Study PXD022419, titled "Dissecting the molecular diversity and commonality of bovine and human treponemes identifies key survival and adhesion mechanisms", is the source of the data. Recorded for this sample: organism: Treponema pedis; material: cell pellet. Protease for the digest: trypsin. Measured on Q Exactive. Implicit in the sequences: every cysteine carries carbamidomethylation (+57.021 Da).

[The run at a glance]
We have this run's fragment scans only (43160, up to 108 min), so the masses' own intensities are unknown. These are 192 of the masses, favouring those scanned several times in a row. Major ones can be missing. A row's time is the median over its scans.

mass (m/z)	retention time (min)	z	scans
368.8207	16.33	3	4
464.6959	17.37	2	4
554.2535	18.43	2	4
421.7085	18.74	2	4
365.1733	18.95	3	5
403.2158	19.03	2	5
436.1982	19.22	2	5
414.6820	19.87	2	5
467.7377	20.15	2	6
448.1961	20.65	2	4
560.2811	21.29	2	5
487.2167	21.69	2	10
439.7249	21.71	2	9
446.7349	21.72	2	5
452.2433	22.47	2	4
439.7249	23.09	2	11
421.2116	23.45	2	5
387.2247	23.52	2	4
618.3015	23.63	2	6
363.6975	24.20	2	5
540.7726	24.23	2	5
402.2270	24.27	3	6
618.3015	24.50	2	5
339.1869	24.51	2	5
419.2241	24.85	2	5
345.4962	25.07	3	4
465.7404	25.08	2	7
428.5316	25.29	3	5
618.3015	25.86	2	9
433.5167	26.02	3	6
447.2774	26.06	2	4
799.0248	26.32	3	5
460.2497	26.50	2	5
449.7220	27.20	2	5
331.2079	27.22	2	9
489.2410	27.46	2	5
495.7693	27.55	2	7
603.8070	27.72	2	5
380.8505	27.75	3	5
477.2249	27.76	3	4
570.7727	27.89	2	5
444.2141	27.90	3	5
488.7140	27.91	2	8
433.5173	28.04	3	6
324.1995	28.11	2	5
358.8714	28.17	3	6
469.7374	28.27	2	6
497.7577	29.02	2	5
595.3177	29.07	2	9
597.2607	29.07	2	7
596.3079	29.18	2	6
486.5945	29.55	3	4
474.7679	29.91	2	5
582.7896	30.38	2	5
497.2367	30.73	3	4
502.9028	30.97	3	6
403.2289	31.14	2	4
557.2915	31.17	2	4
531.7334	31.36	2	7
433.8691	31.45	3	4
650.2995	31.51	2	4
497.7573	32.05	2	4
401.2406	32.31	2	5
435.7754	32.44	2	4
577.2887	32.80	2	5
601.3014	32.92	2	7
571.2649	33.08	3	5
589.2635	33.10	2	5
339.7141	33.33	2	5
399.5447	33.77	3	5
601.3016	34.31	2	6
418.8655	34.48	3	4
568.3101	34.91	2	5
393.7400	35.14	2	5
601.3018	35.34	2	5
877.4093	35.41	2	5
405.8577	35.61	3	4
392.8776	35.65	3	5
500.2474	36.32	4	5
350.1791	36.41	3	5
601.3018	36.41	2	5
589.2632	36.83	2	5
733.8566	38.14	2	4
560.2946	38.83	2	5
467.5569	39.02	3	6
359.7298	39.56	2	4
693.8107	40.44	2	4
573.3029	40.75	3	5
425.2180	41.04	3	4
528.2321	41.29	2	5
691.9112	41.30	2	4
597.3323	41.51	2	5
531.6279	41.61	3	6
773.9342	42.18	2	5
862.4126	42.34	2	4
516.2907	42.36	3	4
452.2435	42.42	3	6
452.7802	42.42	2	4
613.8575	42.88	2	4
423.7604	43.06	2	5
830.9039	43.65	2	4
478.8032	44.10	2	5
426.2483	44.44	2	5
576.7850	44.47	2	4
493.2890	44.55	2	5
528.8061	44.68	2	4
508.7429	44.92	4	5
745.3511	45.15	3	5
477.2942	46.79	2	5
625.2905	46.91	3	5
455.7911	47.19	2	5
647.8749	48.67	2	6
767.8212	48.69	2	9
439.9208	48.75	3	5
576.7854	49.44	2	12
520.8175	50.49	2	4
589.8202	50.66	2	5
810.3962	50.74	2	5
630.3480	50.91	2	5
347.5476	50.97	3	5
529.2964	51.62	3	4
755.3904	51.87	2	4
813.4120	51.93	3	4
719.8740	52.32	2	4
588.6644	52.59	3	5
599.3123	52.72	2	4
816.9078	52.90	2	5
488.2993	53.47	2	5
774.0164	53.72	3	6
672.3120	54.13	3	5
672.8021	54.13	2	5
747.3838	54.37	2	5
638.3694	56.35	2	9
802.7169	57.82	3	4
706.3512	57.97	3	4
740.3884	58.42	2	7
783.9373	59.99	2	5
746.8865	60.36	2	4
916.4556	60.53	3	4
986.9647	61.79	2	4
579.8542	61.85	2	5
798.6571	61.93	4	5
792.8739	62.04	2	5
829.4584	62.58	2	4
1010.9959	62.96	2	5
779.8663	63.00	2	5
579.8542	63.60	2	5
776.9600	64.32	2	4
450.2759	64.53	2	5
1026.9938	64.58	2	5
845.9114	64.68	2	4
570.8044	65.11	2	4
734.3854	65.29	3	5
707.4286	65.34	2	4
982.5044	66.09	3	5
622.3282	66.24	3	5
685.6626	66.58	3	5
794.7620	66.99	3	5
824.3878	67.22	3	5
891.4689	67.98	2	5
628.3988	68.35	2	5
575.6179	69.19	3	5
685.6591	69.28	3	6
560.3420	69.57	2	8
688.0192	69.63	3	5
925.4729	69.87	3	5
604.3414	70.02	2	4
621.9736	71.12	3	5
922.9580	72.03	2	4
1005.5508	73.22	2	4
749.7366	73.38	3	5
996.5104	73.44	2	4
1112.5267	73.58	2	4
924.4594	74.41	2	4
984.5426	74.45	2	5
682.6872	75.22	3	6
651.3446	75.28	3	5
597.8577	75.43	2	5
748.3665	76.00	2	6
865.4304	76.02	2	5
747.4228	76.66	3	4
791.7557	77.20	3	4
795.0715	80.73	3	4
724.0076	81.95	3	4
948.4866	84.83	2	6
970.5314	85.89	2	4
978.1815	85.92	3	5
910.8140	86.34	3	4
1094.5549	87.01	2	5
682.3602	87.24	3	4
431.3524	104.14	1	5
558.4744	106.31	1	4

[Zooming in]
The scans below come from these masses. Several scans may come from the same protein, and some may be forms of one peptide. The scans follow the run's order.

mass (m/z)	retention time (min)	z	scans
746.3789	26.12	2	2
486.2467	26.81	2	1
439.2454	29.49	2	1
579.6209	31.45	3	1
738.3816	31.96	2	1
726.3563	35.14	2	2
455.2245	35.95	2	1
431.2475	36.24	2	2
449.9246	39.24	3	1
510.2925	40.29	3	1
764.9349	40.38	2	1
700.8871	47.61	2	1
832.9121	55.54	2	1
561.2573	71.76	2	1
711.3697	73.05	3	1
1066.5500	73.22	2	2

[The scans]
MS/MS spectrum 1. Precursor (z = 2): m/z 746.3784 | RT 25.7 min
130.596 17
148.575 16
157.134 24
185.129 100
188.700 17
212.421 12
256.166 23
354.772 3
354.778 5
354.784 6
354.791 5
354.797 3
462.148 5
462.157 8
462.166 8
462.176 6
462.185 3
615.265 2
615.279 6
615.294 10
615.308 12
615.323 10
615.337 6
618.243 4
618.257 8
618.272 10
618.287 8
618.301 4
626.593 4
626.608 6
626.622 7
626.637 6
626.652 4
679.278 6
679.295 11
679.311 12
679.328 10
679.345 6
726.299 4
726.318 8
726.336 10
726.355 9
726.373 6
Annotation: 157.134 -> a2; 185.129 -> b2; 256.166 -> b3; 615.308 -> y7-64; 679.311 -> y7
Sequence: IAASTQLQGGM(+15.99)EAAK
Est. probability: 60%
Also possible: none
Source protein: Band 7 protein (TPE_0773, S6A861, Treponema pedis), if the peptide is right

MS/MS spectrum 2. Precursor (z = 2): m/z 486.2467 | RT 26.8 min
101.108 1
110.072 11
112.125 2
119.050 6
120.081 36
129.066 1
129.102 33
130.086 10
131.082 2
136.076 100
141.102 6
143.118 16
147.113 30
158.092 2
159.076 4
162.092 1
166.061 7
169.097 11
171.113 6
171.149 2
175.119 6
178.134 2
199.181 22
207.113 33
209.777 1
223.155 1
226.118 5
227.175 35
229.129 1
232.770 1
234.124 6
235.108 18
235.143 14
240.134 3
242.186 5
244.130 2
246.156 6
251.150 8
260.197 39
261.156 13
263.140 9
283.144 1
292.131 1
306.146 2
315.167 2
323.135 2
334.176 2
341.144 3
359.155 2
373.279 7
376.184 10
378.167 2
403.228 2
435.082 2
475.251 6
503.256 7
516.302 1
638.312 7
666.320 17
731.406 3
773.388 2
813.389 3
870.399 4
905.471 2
Annotation: 101.108 -> imm. K; 129.102 -> y1-18; 130.086 -> y1-17; 136.076 -> imm. Y; 147.113 -> y1; 207.113 -> a2; 235.108 -> b2; 244.130 -> y2-17; 261.156 -> y2; 334.176 -> b3; 359.155 -> y3-17; 376.184 -> y3; 378.167 -> int. YVD; 475.251 -> y4; 638.312 -> y5
Sequence: YAVYVDNK
Est. probability: 99%
Also possible: none
Source protein: Cyclic nucleotide-binding domain protein (FUT82_04460, A0A0B7GSZ0, Treponema phagedenis)
Looks chimeric with: TGFYQEAR/2 at m/z 486.23, with 159.076 -> b2; 175.119 -> y1; 246.156 -> y2; 306.146 -> b3; 503.256 -> y4; 666.320 -> y5; 813.389 -> y6

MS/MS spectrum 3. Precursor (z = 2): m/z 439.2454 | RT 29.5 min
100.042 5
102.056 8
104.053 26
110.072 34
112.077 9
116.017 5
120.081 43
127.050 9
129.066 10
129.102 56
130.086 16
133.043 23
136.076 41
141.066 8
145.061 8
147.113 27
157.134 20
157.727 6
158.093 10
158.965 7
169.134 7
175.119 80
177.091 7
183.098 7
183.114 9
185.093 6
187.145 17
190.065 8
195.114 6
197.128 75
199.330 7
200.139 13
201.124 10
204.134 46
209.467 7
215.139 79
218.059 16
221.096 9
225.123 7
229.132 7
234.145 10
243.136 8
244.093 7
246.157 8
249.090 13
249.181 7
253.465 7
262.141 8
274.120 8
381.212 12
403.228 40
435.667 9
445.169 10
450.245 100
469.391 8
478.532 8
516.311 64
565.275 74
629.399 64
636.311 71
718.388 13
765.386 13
Annotation: 102.056 -> imm. E; 104.053 -> imm. M; 158.093 -> y1-17; 175.119 -> y1; 185.093 -> b2-64; 221.096 -> a2; 249.090 -> b2; 403.228 -> y3; 516.311 -> y4; 629.399 -> y5
Sequence: M(+15.99)TLIVER
Est. probability: 90%
Also possible: none
Source protein: Band 7 protein (TPE_0773, S6A861, Treponema pedis)

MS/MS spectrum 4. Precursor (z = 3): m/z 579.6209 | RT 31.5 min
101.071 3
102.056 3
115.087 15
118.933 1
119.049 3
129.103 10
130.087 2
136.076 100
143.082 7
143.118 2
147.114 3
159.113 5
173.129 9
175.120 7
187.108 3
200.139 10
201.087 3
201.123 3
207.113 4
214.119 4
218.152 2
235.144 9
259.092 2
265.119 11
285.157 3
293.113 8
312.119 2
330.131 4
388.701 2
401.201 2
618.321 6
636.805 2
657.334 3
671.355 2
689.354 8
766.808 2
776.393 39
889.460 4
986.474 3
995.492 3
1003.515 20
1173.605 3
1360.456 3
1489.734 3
Annotation: 102.056 -> imm. E; 115.087 -> a2; 136.076 -> imm. Y; 143.082 -> b2; 173.129 -> int. IS-28; 175.120 -> y1; 201.087 -> int. EA; 201.123 -> int. IS; 214.119 -> int. VN; 259.092 -> int. EE; 265.119 -> int. YE-28; 285.157 -> int. AVN; 293.113 -> int. YE; 312.119 -> int. EEA-18; 330.131 -> int. EEA; 388.701 -> y7(2+); 618.321 -> y5; 671.355 -> y6-18; 689.354 -> y6; 776.393 -> y7; 889.460 -> y8; 986.474 -> y9-17; 1003.515 -> y9; 1173.605 -> y11
Sequence: AAYEEAVNISAGEKER
Est. probability: 99%
Also possible: none
Source protein: Band 7 protein (TPE_0773, S6A861, Treponema pedis)

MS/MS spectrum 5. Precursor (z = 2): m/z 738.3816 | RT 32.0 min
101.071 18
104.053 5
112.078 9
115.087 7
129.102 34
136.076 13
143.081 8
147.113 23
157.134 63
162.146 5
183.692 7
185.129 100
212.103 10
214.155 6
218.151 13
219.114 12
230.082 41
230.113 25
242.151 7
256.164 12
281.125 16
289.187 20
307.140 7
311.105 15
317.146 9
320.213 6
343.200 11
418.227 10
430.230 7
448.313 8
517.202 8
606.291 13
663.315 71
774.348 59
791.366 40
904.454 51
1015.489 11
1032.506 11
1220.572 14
Annotation: 101.071 -> imm. Q; 104.053 -> imm. M; 115.087 -> int. AA-28; 129.102 -> y1-18; 143.081 -> int. AA; 147.113 -> y1; 157.134 -> a2; 185.129 -> b2; 212.103 -> int. TQ-18; 214.155 -> int. QL-28; 218.151 -> y2; 230.113 -> int. TQ; 242.151 -> int. QL; 256.164 -> b3; 289.187 -> y3; 317.146 -> int. STQ; 343.200 -> b4; 418.227 -> y4; 430.230 -> int. STQL; 606.291 -> y6; 663.315 -> y7; 774.348 -> y8-17; 791.366 -> y8; 904.454 -> y9; 1015.489 -> y10-17; 1032.506 -> y10; 1220.572 -> y12
Sequence: IAASTQLQGGMEAAK
Est. probability: 99%
Also possible: none
Source protein: Band 7 protein (TPE_0773, S6A861, Treponema pedis)

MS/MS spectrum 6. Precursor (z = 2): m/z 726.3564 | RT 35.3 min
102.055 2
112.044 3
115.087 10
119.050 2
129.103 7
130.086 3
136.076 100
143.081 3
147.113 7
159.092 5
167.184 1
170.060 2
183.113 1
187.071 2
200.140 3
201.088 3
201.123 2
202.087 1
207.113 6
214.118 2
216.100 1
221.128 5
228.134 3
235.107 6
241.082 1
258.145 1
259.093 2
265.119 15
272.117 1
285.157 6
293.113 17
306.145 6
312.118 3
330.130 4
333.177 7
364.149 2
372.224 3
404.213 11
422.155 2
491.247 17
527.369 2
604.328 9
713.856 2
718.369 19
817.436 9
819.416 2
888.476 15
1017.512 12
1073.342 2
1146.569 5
Against scan 4, the neutral mass is about 285.14 Da lighter. The peaks in common include that scan's b2. Shifted by that mass: scan 4's y5 to 333.177 (y3 here), y6 to 404.213 (y4 here), y7 to 491.247 (y5 here), y8 to 604.328 (y6 here), y9 to 718.369 (y7 here).
Annotation: 102.055 -> imm. E; 115.087 -> a2; 129.103 -> y1-18; 130.086 -> y1-17; 136.076 -> imm. Y; 143.081 -> b2; 147.113 -> y1; 183.113 -> int. IS-18; 187.071 -> int. GE; 200.140 -> int. NI-28; 201.088 -> int. EA; 201.123 -> int. IS; 207.113 -> int. AY-28; 214.118 -> int. VN; 216.100 -> int. SAG; 228.134 -> int. NI; 235.107 -> int. AY; 241.082 -> int. EE-18; 258.145 -> y2-18; 259.093 -> int. EE; 265.119 -> int. YE-28; 285.157 -> int. AVN; 293.113 -> int. YE; 306.145 -> b3; 312.118 -> int. EEA-18; 330.130 -> int. EEA; 333.177 -> y3; 364.149 -> int. AYE; 404.213 -> y4; 422.155 -> int. YEE; 491.247 -> y5; 604.328 -> y6; 718.369 -> y7; 817.436 -> y8; 888.476 -> y9; 1017.512 -> y10; 1146.569 -> y11
Sequence: AAYEEAVNISAGEK
Est. probability: 99%
Also possible: none
Source protein: Band 7 protein (TPE_0773, S6A861, Treponema pedis)

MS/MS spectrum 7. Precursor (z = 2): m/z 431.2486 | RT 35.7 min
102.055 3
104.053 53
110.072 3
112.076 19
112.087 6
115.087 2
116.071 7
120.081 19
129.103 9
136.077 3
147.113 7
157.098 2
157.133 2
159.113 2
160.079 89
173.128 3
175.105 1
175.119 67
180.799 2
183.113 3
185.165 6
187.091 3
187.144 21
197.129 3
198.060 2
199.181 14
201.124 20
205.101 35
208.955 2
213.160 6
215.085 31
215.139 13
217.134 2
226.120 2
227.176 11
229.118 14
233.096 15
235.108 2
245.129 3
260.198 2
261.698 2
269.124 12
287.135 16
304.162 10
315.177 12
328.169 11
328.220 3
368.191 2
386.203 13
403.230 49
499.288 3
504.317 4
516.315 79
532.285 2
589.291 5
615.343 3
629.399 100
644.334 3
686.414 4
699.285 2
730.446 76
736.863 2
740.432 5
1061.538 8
Relative to scan 3, this peptide measures about 15.99 Da lighter. The peaks in common include scan 3's y1, y3, y4 and y5. Shifted by that mass: that scan's b2 to 233.096.
Annotation: 102.055 -> imm. E; 104.053 -> imm. M; 112.087 -> imm. R-17; 175.119 -> y1; 185.165 -> int. IV-28; 187.144 -> int. TL-28; 197.129 -> int. TL-18; 199.181 -> int. LI-28; 201.124 -> int. VE-28; 205.101 -> a2; 213.160 -> int. IV; 215.085 -> b2-18; 215.139 -> int. TL; 227.176 -> int. LI; 229.118 -> int. VE; 233.096 -> b2; 287.135 -> y2-17; 304.162 -> y2; 328.169 -> b3-18; 386.203 -> y3-17; 403.230 -> y3; 499.288 -> y4-17; 516.315 -> y4; 629.399 -> y5; 730.446 -> y6
Sequence: MTLIVER
Est. probability: 99%
Also possible: none
Source protein: Band 7 protein (TPE_0773, S6A861, Treponema pedis)

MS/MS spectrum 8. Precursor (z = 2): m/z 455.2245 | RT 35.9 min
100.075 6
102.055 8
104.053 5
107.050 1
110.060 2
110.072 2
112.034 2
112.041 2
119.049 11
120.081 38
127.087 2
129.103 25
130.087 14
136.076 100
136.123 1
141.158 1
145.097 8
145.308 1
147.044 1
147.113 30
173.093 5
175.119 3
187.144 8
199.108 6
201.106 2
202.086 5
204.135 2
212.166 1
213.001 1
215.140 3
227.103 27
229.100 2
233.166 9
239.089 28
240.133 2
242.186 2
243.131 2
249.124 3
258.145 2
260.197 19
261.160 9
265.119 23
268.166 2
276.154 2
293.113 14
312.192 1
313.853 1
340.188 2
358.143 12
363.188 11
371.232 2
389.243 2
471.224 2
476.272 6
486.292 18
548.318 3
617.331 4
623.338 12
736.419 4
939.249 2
Annotation: 102.055 -> imm. E; 104.053 -> imm. M; 129.103 -> y1-18; 130.087 -> y1-17; 136.076 -> imm. Y; 147.113 -> y1; 199.108 -> int. PE-28; 201.106 -> int. MP-28; 227.103 -> int. PE; 229.100 -> int. MP; 242.186 -> y2-18; 260.197 -> y2; 265.119 -> a2; 293.113 -> b2; 340.188 -> int. PEI; 358.143 -> int. EMP; 371.232 -> y3-18; 389.243 -> y3; 471.224 -> int. MPEI; 486.292 -> y4; 617.331 -> y5
Sequence: YEMPEIK
Est. probability: 99%
Also possible: none
Source protein: Cyclic nucleotide-binding domain protein (FUT82_04460, A0A0B7GSZ0, Treponema phagedenis)
Looks chimeric with: ATLFISEK/2 at m/z 454.76, with 173.093 -> b2; 276.154 -> y2; 363.188 -> y3; 476.272 -> y4; 623.338 -> y5; 736.419 -> y6

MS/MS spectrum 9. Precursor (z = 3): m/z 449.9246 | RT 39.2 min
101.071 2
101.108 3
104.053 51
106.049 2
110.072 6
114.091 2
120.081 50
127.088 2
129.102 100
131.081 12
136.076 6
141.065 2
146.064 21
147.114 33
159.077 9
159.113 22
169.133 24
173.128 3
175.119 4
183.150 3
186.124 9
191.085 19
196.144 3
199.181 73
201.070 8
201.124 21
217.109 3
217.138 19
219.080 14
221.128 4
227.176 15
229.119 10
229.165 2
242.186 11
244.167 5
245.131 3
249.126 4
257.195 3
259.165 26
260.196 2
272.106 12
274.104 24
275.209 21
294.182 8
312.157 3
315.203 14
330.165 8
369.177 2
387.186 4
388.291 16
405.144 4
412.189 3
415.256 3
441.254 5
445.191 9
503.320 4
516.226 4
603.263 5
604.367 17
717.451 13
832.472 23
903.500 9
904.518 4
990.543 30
Annotation: 101.108 -> imm. K; 104.053 -> imm. M; 129.102 -> y1-18; 147.114 -> y1; 199.181 -> a2; 227.176 -> b2; 274.104 -> int. SAD; 275.209 -> y2; 312.157 -> int. DLT-18; 330.165 -> int. DLT; 387.186 -> int. SADL; 388.291 -> y3; 405.144 -> int. MSAD; 445.191 -> int. DLTD; 503.320 -> y4; 604.367 -> y5; 717.451 -> y6; 832.472 -> y7; 990.543 -> y9
Sequence: IIMSADLTDIKK
Est. probability: 99%
Also possible: none
Source protein: Band 7 protein (TPE_0773, S6A861, Treponema pedis)

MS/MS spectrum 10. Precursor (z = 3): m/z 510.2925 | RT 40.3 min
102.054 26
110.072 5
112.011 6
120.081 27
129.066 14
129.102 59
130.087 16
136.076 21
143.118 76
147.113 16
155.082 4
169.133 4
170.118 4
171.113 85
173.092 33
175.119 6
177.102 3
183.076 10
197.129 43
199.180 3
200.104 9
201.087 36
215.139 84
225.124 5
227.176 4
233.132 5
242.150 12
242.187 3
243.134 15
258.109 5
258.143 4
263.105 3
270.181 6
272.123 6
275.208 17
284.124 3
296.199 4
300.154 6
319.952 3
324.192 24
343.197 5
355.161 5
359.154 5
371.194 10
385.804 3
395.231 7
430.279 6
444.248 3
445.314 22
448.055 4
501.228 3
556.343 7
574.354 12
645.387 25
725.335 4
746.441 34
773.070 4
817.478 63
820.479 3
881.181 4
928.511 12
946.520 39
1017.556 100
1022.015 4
Annotation: 102.054 -> a1; 129.102 -> y1-18; 130.087 -> y1-17; 143.118 -> int. VA-28; 147.113 -> y1; 155.082 -> int. AT-18; 171.113 -> int. VA; 173.092 -> int. AT; 183.076 -> int. AE-18; 201.087 -> int. AE; 215.139 -> a2; 225.124 -> b2-18; 242.150 -> int. AVA; 242.187 -> int. IK; 243.134 -> b2; 258.109 -> int. AEG; 270.181 -> int. VAV; 272.123 -> int. AEA; 275.208 -> y2; 300.154 -> int. VAE; 324.192 -> b3-18; 359.154 -> int. TAEG; 371.194 -> int. AVAE; 395.231 -> b4-18; 445.314 -> y4; 556.343 -> y5-18; 574.354 -> y5; 645.387 -> y6; 746.441 -> y7; 817.478 -> y8; 928.511 -> y9-18; 946.520 -> y9; 1017.556 -> y10
Sequence: EIVAVAEATAEGIKK
Est. probability: 99%
Also possible: none
Source protein: Band 7 protein (TPE_0773, S6A861, Treponema pedis)

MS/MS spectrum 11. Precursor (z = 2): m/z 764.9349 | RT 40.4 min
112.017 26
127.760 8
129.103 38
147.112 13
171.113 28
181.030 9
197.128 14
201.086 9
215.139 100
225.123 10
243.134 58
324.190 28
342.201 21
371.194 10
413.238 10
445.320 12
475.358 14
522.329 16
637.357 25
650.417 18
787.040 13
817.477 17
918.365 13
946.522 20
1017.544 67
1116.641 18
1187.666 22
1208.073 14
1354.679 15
Same neutral mass as scan 10, in a different charge state and at about the same time. Recurring here: scan 10's b2, y1, y4, y8, y9 and y10.
Annotation: 129.103 -> y1-18; 147.112 -> y1; 171.113 -> int. VA; 201.086 -> int. AE; 215.139 -> a2; 225.123 -> b2-18; 243.134 -> b2; 324.190 -> b3-18; 342.201 -> b3; 371.194 -> int. AVAE; 413.238 -> b4; 445.320 -> y4; 817.477 -> y8; 946.522 -> y9; 1017.544 -> y10; 1116.641 -> y11; 1187.666 -> y12
Sequence: EIVAVAEATAEGIKK
Est. probability: 99%
Also possible: none
Source protein: Band 7 protein (TPE_0773, S6A861, Treponema pedis)

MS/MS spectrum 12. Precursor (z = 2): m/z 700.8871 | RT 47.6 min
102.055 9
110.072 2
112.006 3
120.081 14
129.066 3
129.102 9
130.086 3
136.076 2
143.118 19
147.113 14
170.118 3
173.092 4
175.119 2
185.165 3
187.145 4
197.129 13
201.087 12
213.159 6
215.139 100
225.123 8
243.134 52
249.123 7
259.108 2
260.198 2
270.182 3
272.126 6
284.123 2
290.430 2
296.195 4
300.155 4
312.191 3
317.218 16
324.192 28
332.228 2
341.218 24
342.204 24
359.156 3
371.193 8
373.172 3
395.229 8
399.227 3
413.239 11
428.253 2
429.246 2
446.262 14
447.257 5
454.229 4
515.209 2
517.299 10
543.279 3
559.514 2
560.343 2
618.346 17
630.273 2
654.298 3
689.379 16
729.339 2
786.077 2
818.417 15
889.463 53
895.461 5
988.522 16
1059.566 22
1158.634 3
Compared with scan 11, the neutral mass is about 128.10 Da lighter. The peaks in common include that scan's b2, b3, b4 and y1. Moved by the same mass: scan 11's y4 to 317.218 (y3 here), y8 to 689.379 (y7 here), y9 to 818.417 (y8 here), y10 to 889.463 (y9 here), y12 to 1059.566 (y11 here).
Annotation: 102.055 -> a1; 129.102 -> y1-18; 130.086 -> y1-17; 147.113 -> y1; 173.092 -> int. AT; 185.165 -> int. IV-28; 201.087 -> int. AE; 213.159 -> int. IV; 215.139 -> a2; 225.123 -> b2-18; 243.134 -> b2; 260.198 -> y2; 270.182 -> int. VAV; 272.126 -> int. AEA; 300.155 -> int. VAE; 317.218 -> y3; 324.192 -> b3-18; 341.218 -> int. VAVA; 342.204 -> b3; 359.156 -> int. TAEG; 371.193 -> int. AVAE; 373.172 -> int. AEAT; 395.229 -> b4-18; 413.239 -> b4; 428.253 -> y4-18; 446.262 -> y4; 517.299 -> y5; 618.346 -> y6; 689.379 -> y7; 818.417 -> y8; 889.463 -> y9; 988.522 -> y10; 1059.566 -> y11; 1158.634 -> y12
Sequence: EIVAVAEATAEGIK
Est. probability: 99%
Also possible: none
Source protein: Band 7 protein (TPE_0773, S6A861, Treponema pedis)

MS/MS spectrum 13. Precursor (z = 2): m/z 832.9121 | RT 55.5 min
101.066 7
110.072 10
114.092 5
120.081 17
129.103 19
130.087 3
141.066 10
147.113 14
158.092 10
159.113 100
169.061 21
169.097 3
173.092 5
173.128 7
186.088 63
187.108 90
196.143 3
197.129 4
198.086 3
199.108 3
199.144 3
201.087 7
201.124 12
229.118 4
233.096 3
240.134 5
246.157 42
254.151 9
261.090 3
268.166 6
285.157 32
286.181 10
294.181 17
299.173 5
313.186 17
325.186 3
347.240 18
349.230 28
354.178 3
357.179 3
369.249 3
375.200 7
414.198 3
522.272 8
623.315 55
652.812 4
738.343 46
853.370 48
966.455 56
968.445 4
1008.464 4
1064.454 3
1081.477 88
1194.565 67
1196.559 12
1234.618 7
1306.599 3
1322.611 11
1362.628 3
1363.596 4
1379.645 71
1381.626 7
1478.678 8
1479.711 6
Annotation: 120.081 -> imm. F; 158.092 -> y1-17; 159.113 -> a2; 169.097 -> b2-18; 173.092 -> int. EA-28; 186.088 -> int. GQ; 187.108 -> b2; 199.144 -> int. VV; 201.087 -> int. EA; 201.124 -> int. LD-28; 229.118 -> int. LD; 246.157 -> y2; 268.166 -> b3-18; 285.157 -> int. VGQ; 299.173 -> int. GQL; 325.186 -> b4-18; 357.179 -> int. QLD; 375.200 -> y3; 414.198 -> int. GQLD; 522.272 -> y4; 623.315 -> y5; 652.812 -> y11-18(2+); 738.343 -> y6; 853.370 -> y7; 966.455 -> y8; 1064.454 -> y9-17; 1081.477 -> y9; 1194.565 -> y10; 1362.628 -> y12-17; 1379.645 -> y12
Sequence: SVVGQLDLDDTFEAR
Est. probability: 99%
Also possible: none
Source protein: Band 7 protein (TPE_0773, S6A861, Treponema pedis)

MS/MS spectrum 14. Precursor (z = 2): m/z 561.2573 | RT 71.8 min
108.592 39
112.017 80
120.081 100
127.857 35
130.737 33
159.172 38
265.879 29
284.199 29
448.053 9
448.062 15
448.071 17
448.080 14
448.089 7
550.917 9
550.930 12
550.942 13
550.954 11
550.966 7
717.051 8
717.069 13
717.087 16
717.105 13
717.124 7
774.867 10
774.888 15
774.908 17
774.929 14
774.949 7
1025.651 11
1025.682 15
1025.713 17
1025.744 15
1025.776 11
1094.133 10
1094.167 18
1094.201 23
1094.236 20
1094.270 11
Annotation: -
Sequence: not identified

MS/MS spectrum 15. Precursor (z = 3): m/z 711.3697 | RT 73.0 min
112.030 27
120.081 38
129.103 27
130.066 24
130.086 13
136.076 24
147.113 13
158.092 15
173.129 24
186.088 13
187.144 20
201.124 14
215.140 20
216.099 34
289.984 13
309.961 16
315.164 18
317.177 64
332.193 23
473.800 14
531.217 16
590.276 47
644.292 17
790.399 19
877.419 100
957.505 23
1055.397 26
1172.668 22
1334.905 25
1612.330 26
Annotation: 129.103 -> y1-18; 130.086 -> y1-17; 147.113 -> y1; 158.092 -> int. NA-28; 186.088 -> int. NA; 187.144 -> a2; 201.124 -> y2-17; 215.140 -> b2; 216.099 -> int. SQ; 315.164 -> y3-17; 332.193 -> y3; 531.217 -> int. SQEW; 590.276 -> y5; 790.399 -> y7; 877.419 -> y8; 957.505 -> b8
Sequence: LTVSQEWINALSSIEENAK
Est. probability: 90%
Also possible: none
Source protein: Band 7 protein (TPE_0773, S6A861, Treponema pedis)

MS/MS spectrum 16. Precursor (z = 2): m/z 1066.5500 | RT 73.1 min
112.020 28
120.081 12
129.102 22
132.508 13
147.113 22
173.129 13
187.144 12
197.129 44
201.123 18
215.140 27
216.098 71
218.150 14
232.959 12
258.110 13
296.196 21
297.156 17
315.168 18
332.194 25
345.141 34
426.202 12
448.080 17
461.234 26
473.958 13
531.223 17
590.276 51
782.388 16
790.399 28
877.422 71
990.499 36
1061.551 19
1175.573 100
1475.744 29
Same neutral mass as scan 15, at another charge and at about the same time. Shared peaks include scan 15's b2, y1, y3, y5, y7 and y8.
Annotation: 129.102 -> y1-18; 147.113 -> y1; 187.144 -> a2; 197.129 -> b2-18; 201.123 -> y2-17; 215.140 -> b2; 216.098 -> int. SQ; 218.150 -> y2; 258.110 -> int. QE; 296.196 -> b3-18; 315.168 -> y3-17; 332.194 -> y3; 345.141 -> int. SQE; 461.234 -> y4; 531.223 -> int. SQEW; 590.276 -> y5; 790.399 -> y7; 877.422 -> y8; 990.499 -> y9; 1061.551 -> y10; 1175.573 -> y11
Sequence: LTVSQEWINALSSIEENAK
Est. probability: 99%
Also possible: none
Source protein: Band 7 protein (TPE_0773, S6A861, Treponema pedis)

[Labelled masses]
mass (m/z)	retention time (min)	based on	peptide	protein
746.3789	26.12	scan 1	IAASTQLQGGM(+15.99)EAAK (uncertain)	Band 7 protein (S6A861), if the peptide is right
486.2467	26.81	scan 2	YAVYVDNK	Cyclic nucleotide-binding domain protein (A0A0B7GSZ0)
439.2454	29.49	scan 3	M(+15.99)TLIVER	Band 7 protein (S6A861)
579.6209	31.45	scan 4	AAYEEAVNISAGEKER	Band 7 protein (S6A861)
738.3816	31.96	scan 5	IAASTQLQGGMEAAK	Band 7 protein (S6A861)
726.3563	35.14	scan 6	AAYEEAVNISAGEK	Band 7 protein (S6A861)
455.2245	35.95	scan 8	YEMPEIK	Cyclic nucleotide-binding domain protein (A0A0B7GSZ0)
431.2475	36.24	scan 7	MTLIVER	Band 7 protein (S6A861)
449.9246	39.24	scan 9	IIMSADLTDIKK	Band 7 protein (S6A861)
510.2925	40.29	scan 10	EIVAVAEATAEGIKK	Band 7 protein (S6A861)
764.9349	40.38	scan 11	EIVAVAEATAEGIKK	Band 7 protein (S6A861)
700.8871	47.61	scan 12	EIVAVAEATAEGIK	Band 7 protein (S6A861)
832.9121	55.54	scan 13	SVVGQLDLDDTFEAR	Band 7 protein (S6A861)
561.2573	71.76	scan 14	no label	-
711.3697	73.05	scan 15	LTVSQEWINALSSIEENAK	Band 7 protein (S6A861)
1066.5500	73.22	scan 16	LTVSQEWINALSSIEENAK	Band 7 protein (S6A861)

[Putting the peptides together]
- Scans 2 and 8: 2 peptides of Cyclic nucleotide-binding domain protein (FUT82_04460, A0A0B7GSZ0, Treponema phagedenis). These scans cover residues 45-51 and 341-348 of its 438 residues.
- Scans 3, 4, 5, 6, 7, 9, 10, 11, 12, 13, 15 and 16: 9 peptides of Band 7 protein (TPE_0773, S6A861, Treponema pedis). These scans cover residues 18-24, 109-123, 193-208 and 219-279 of its 290 residues. Scan 1 may belong here too.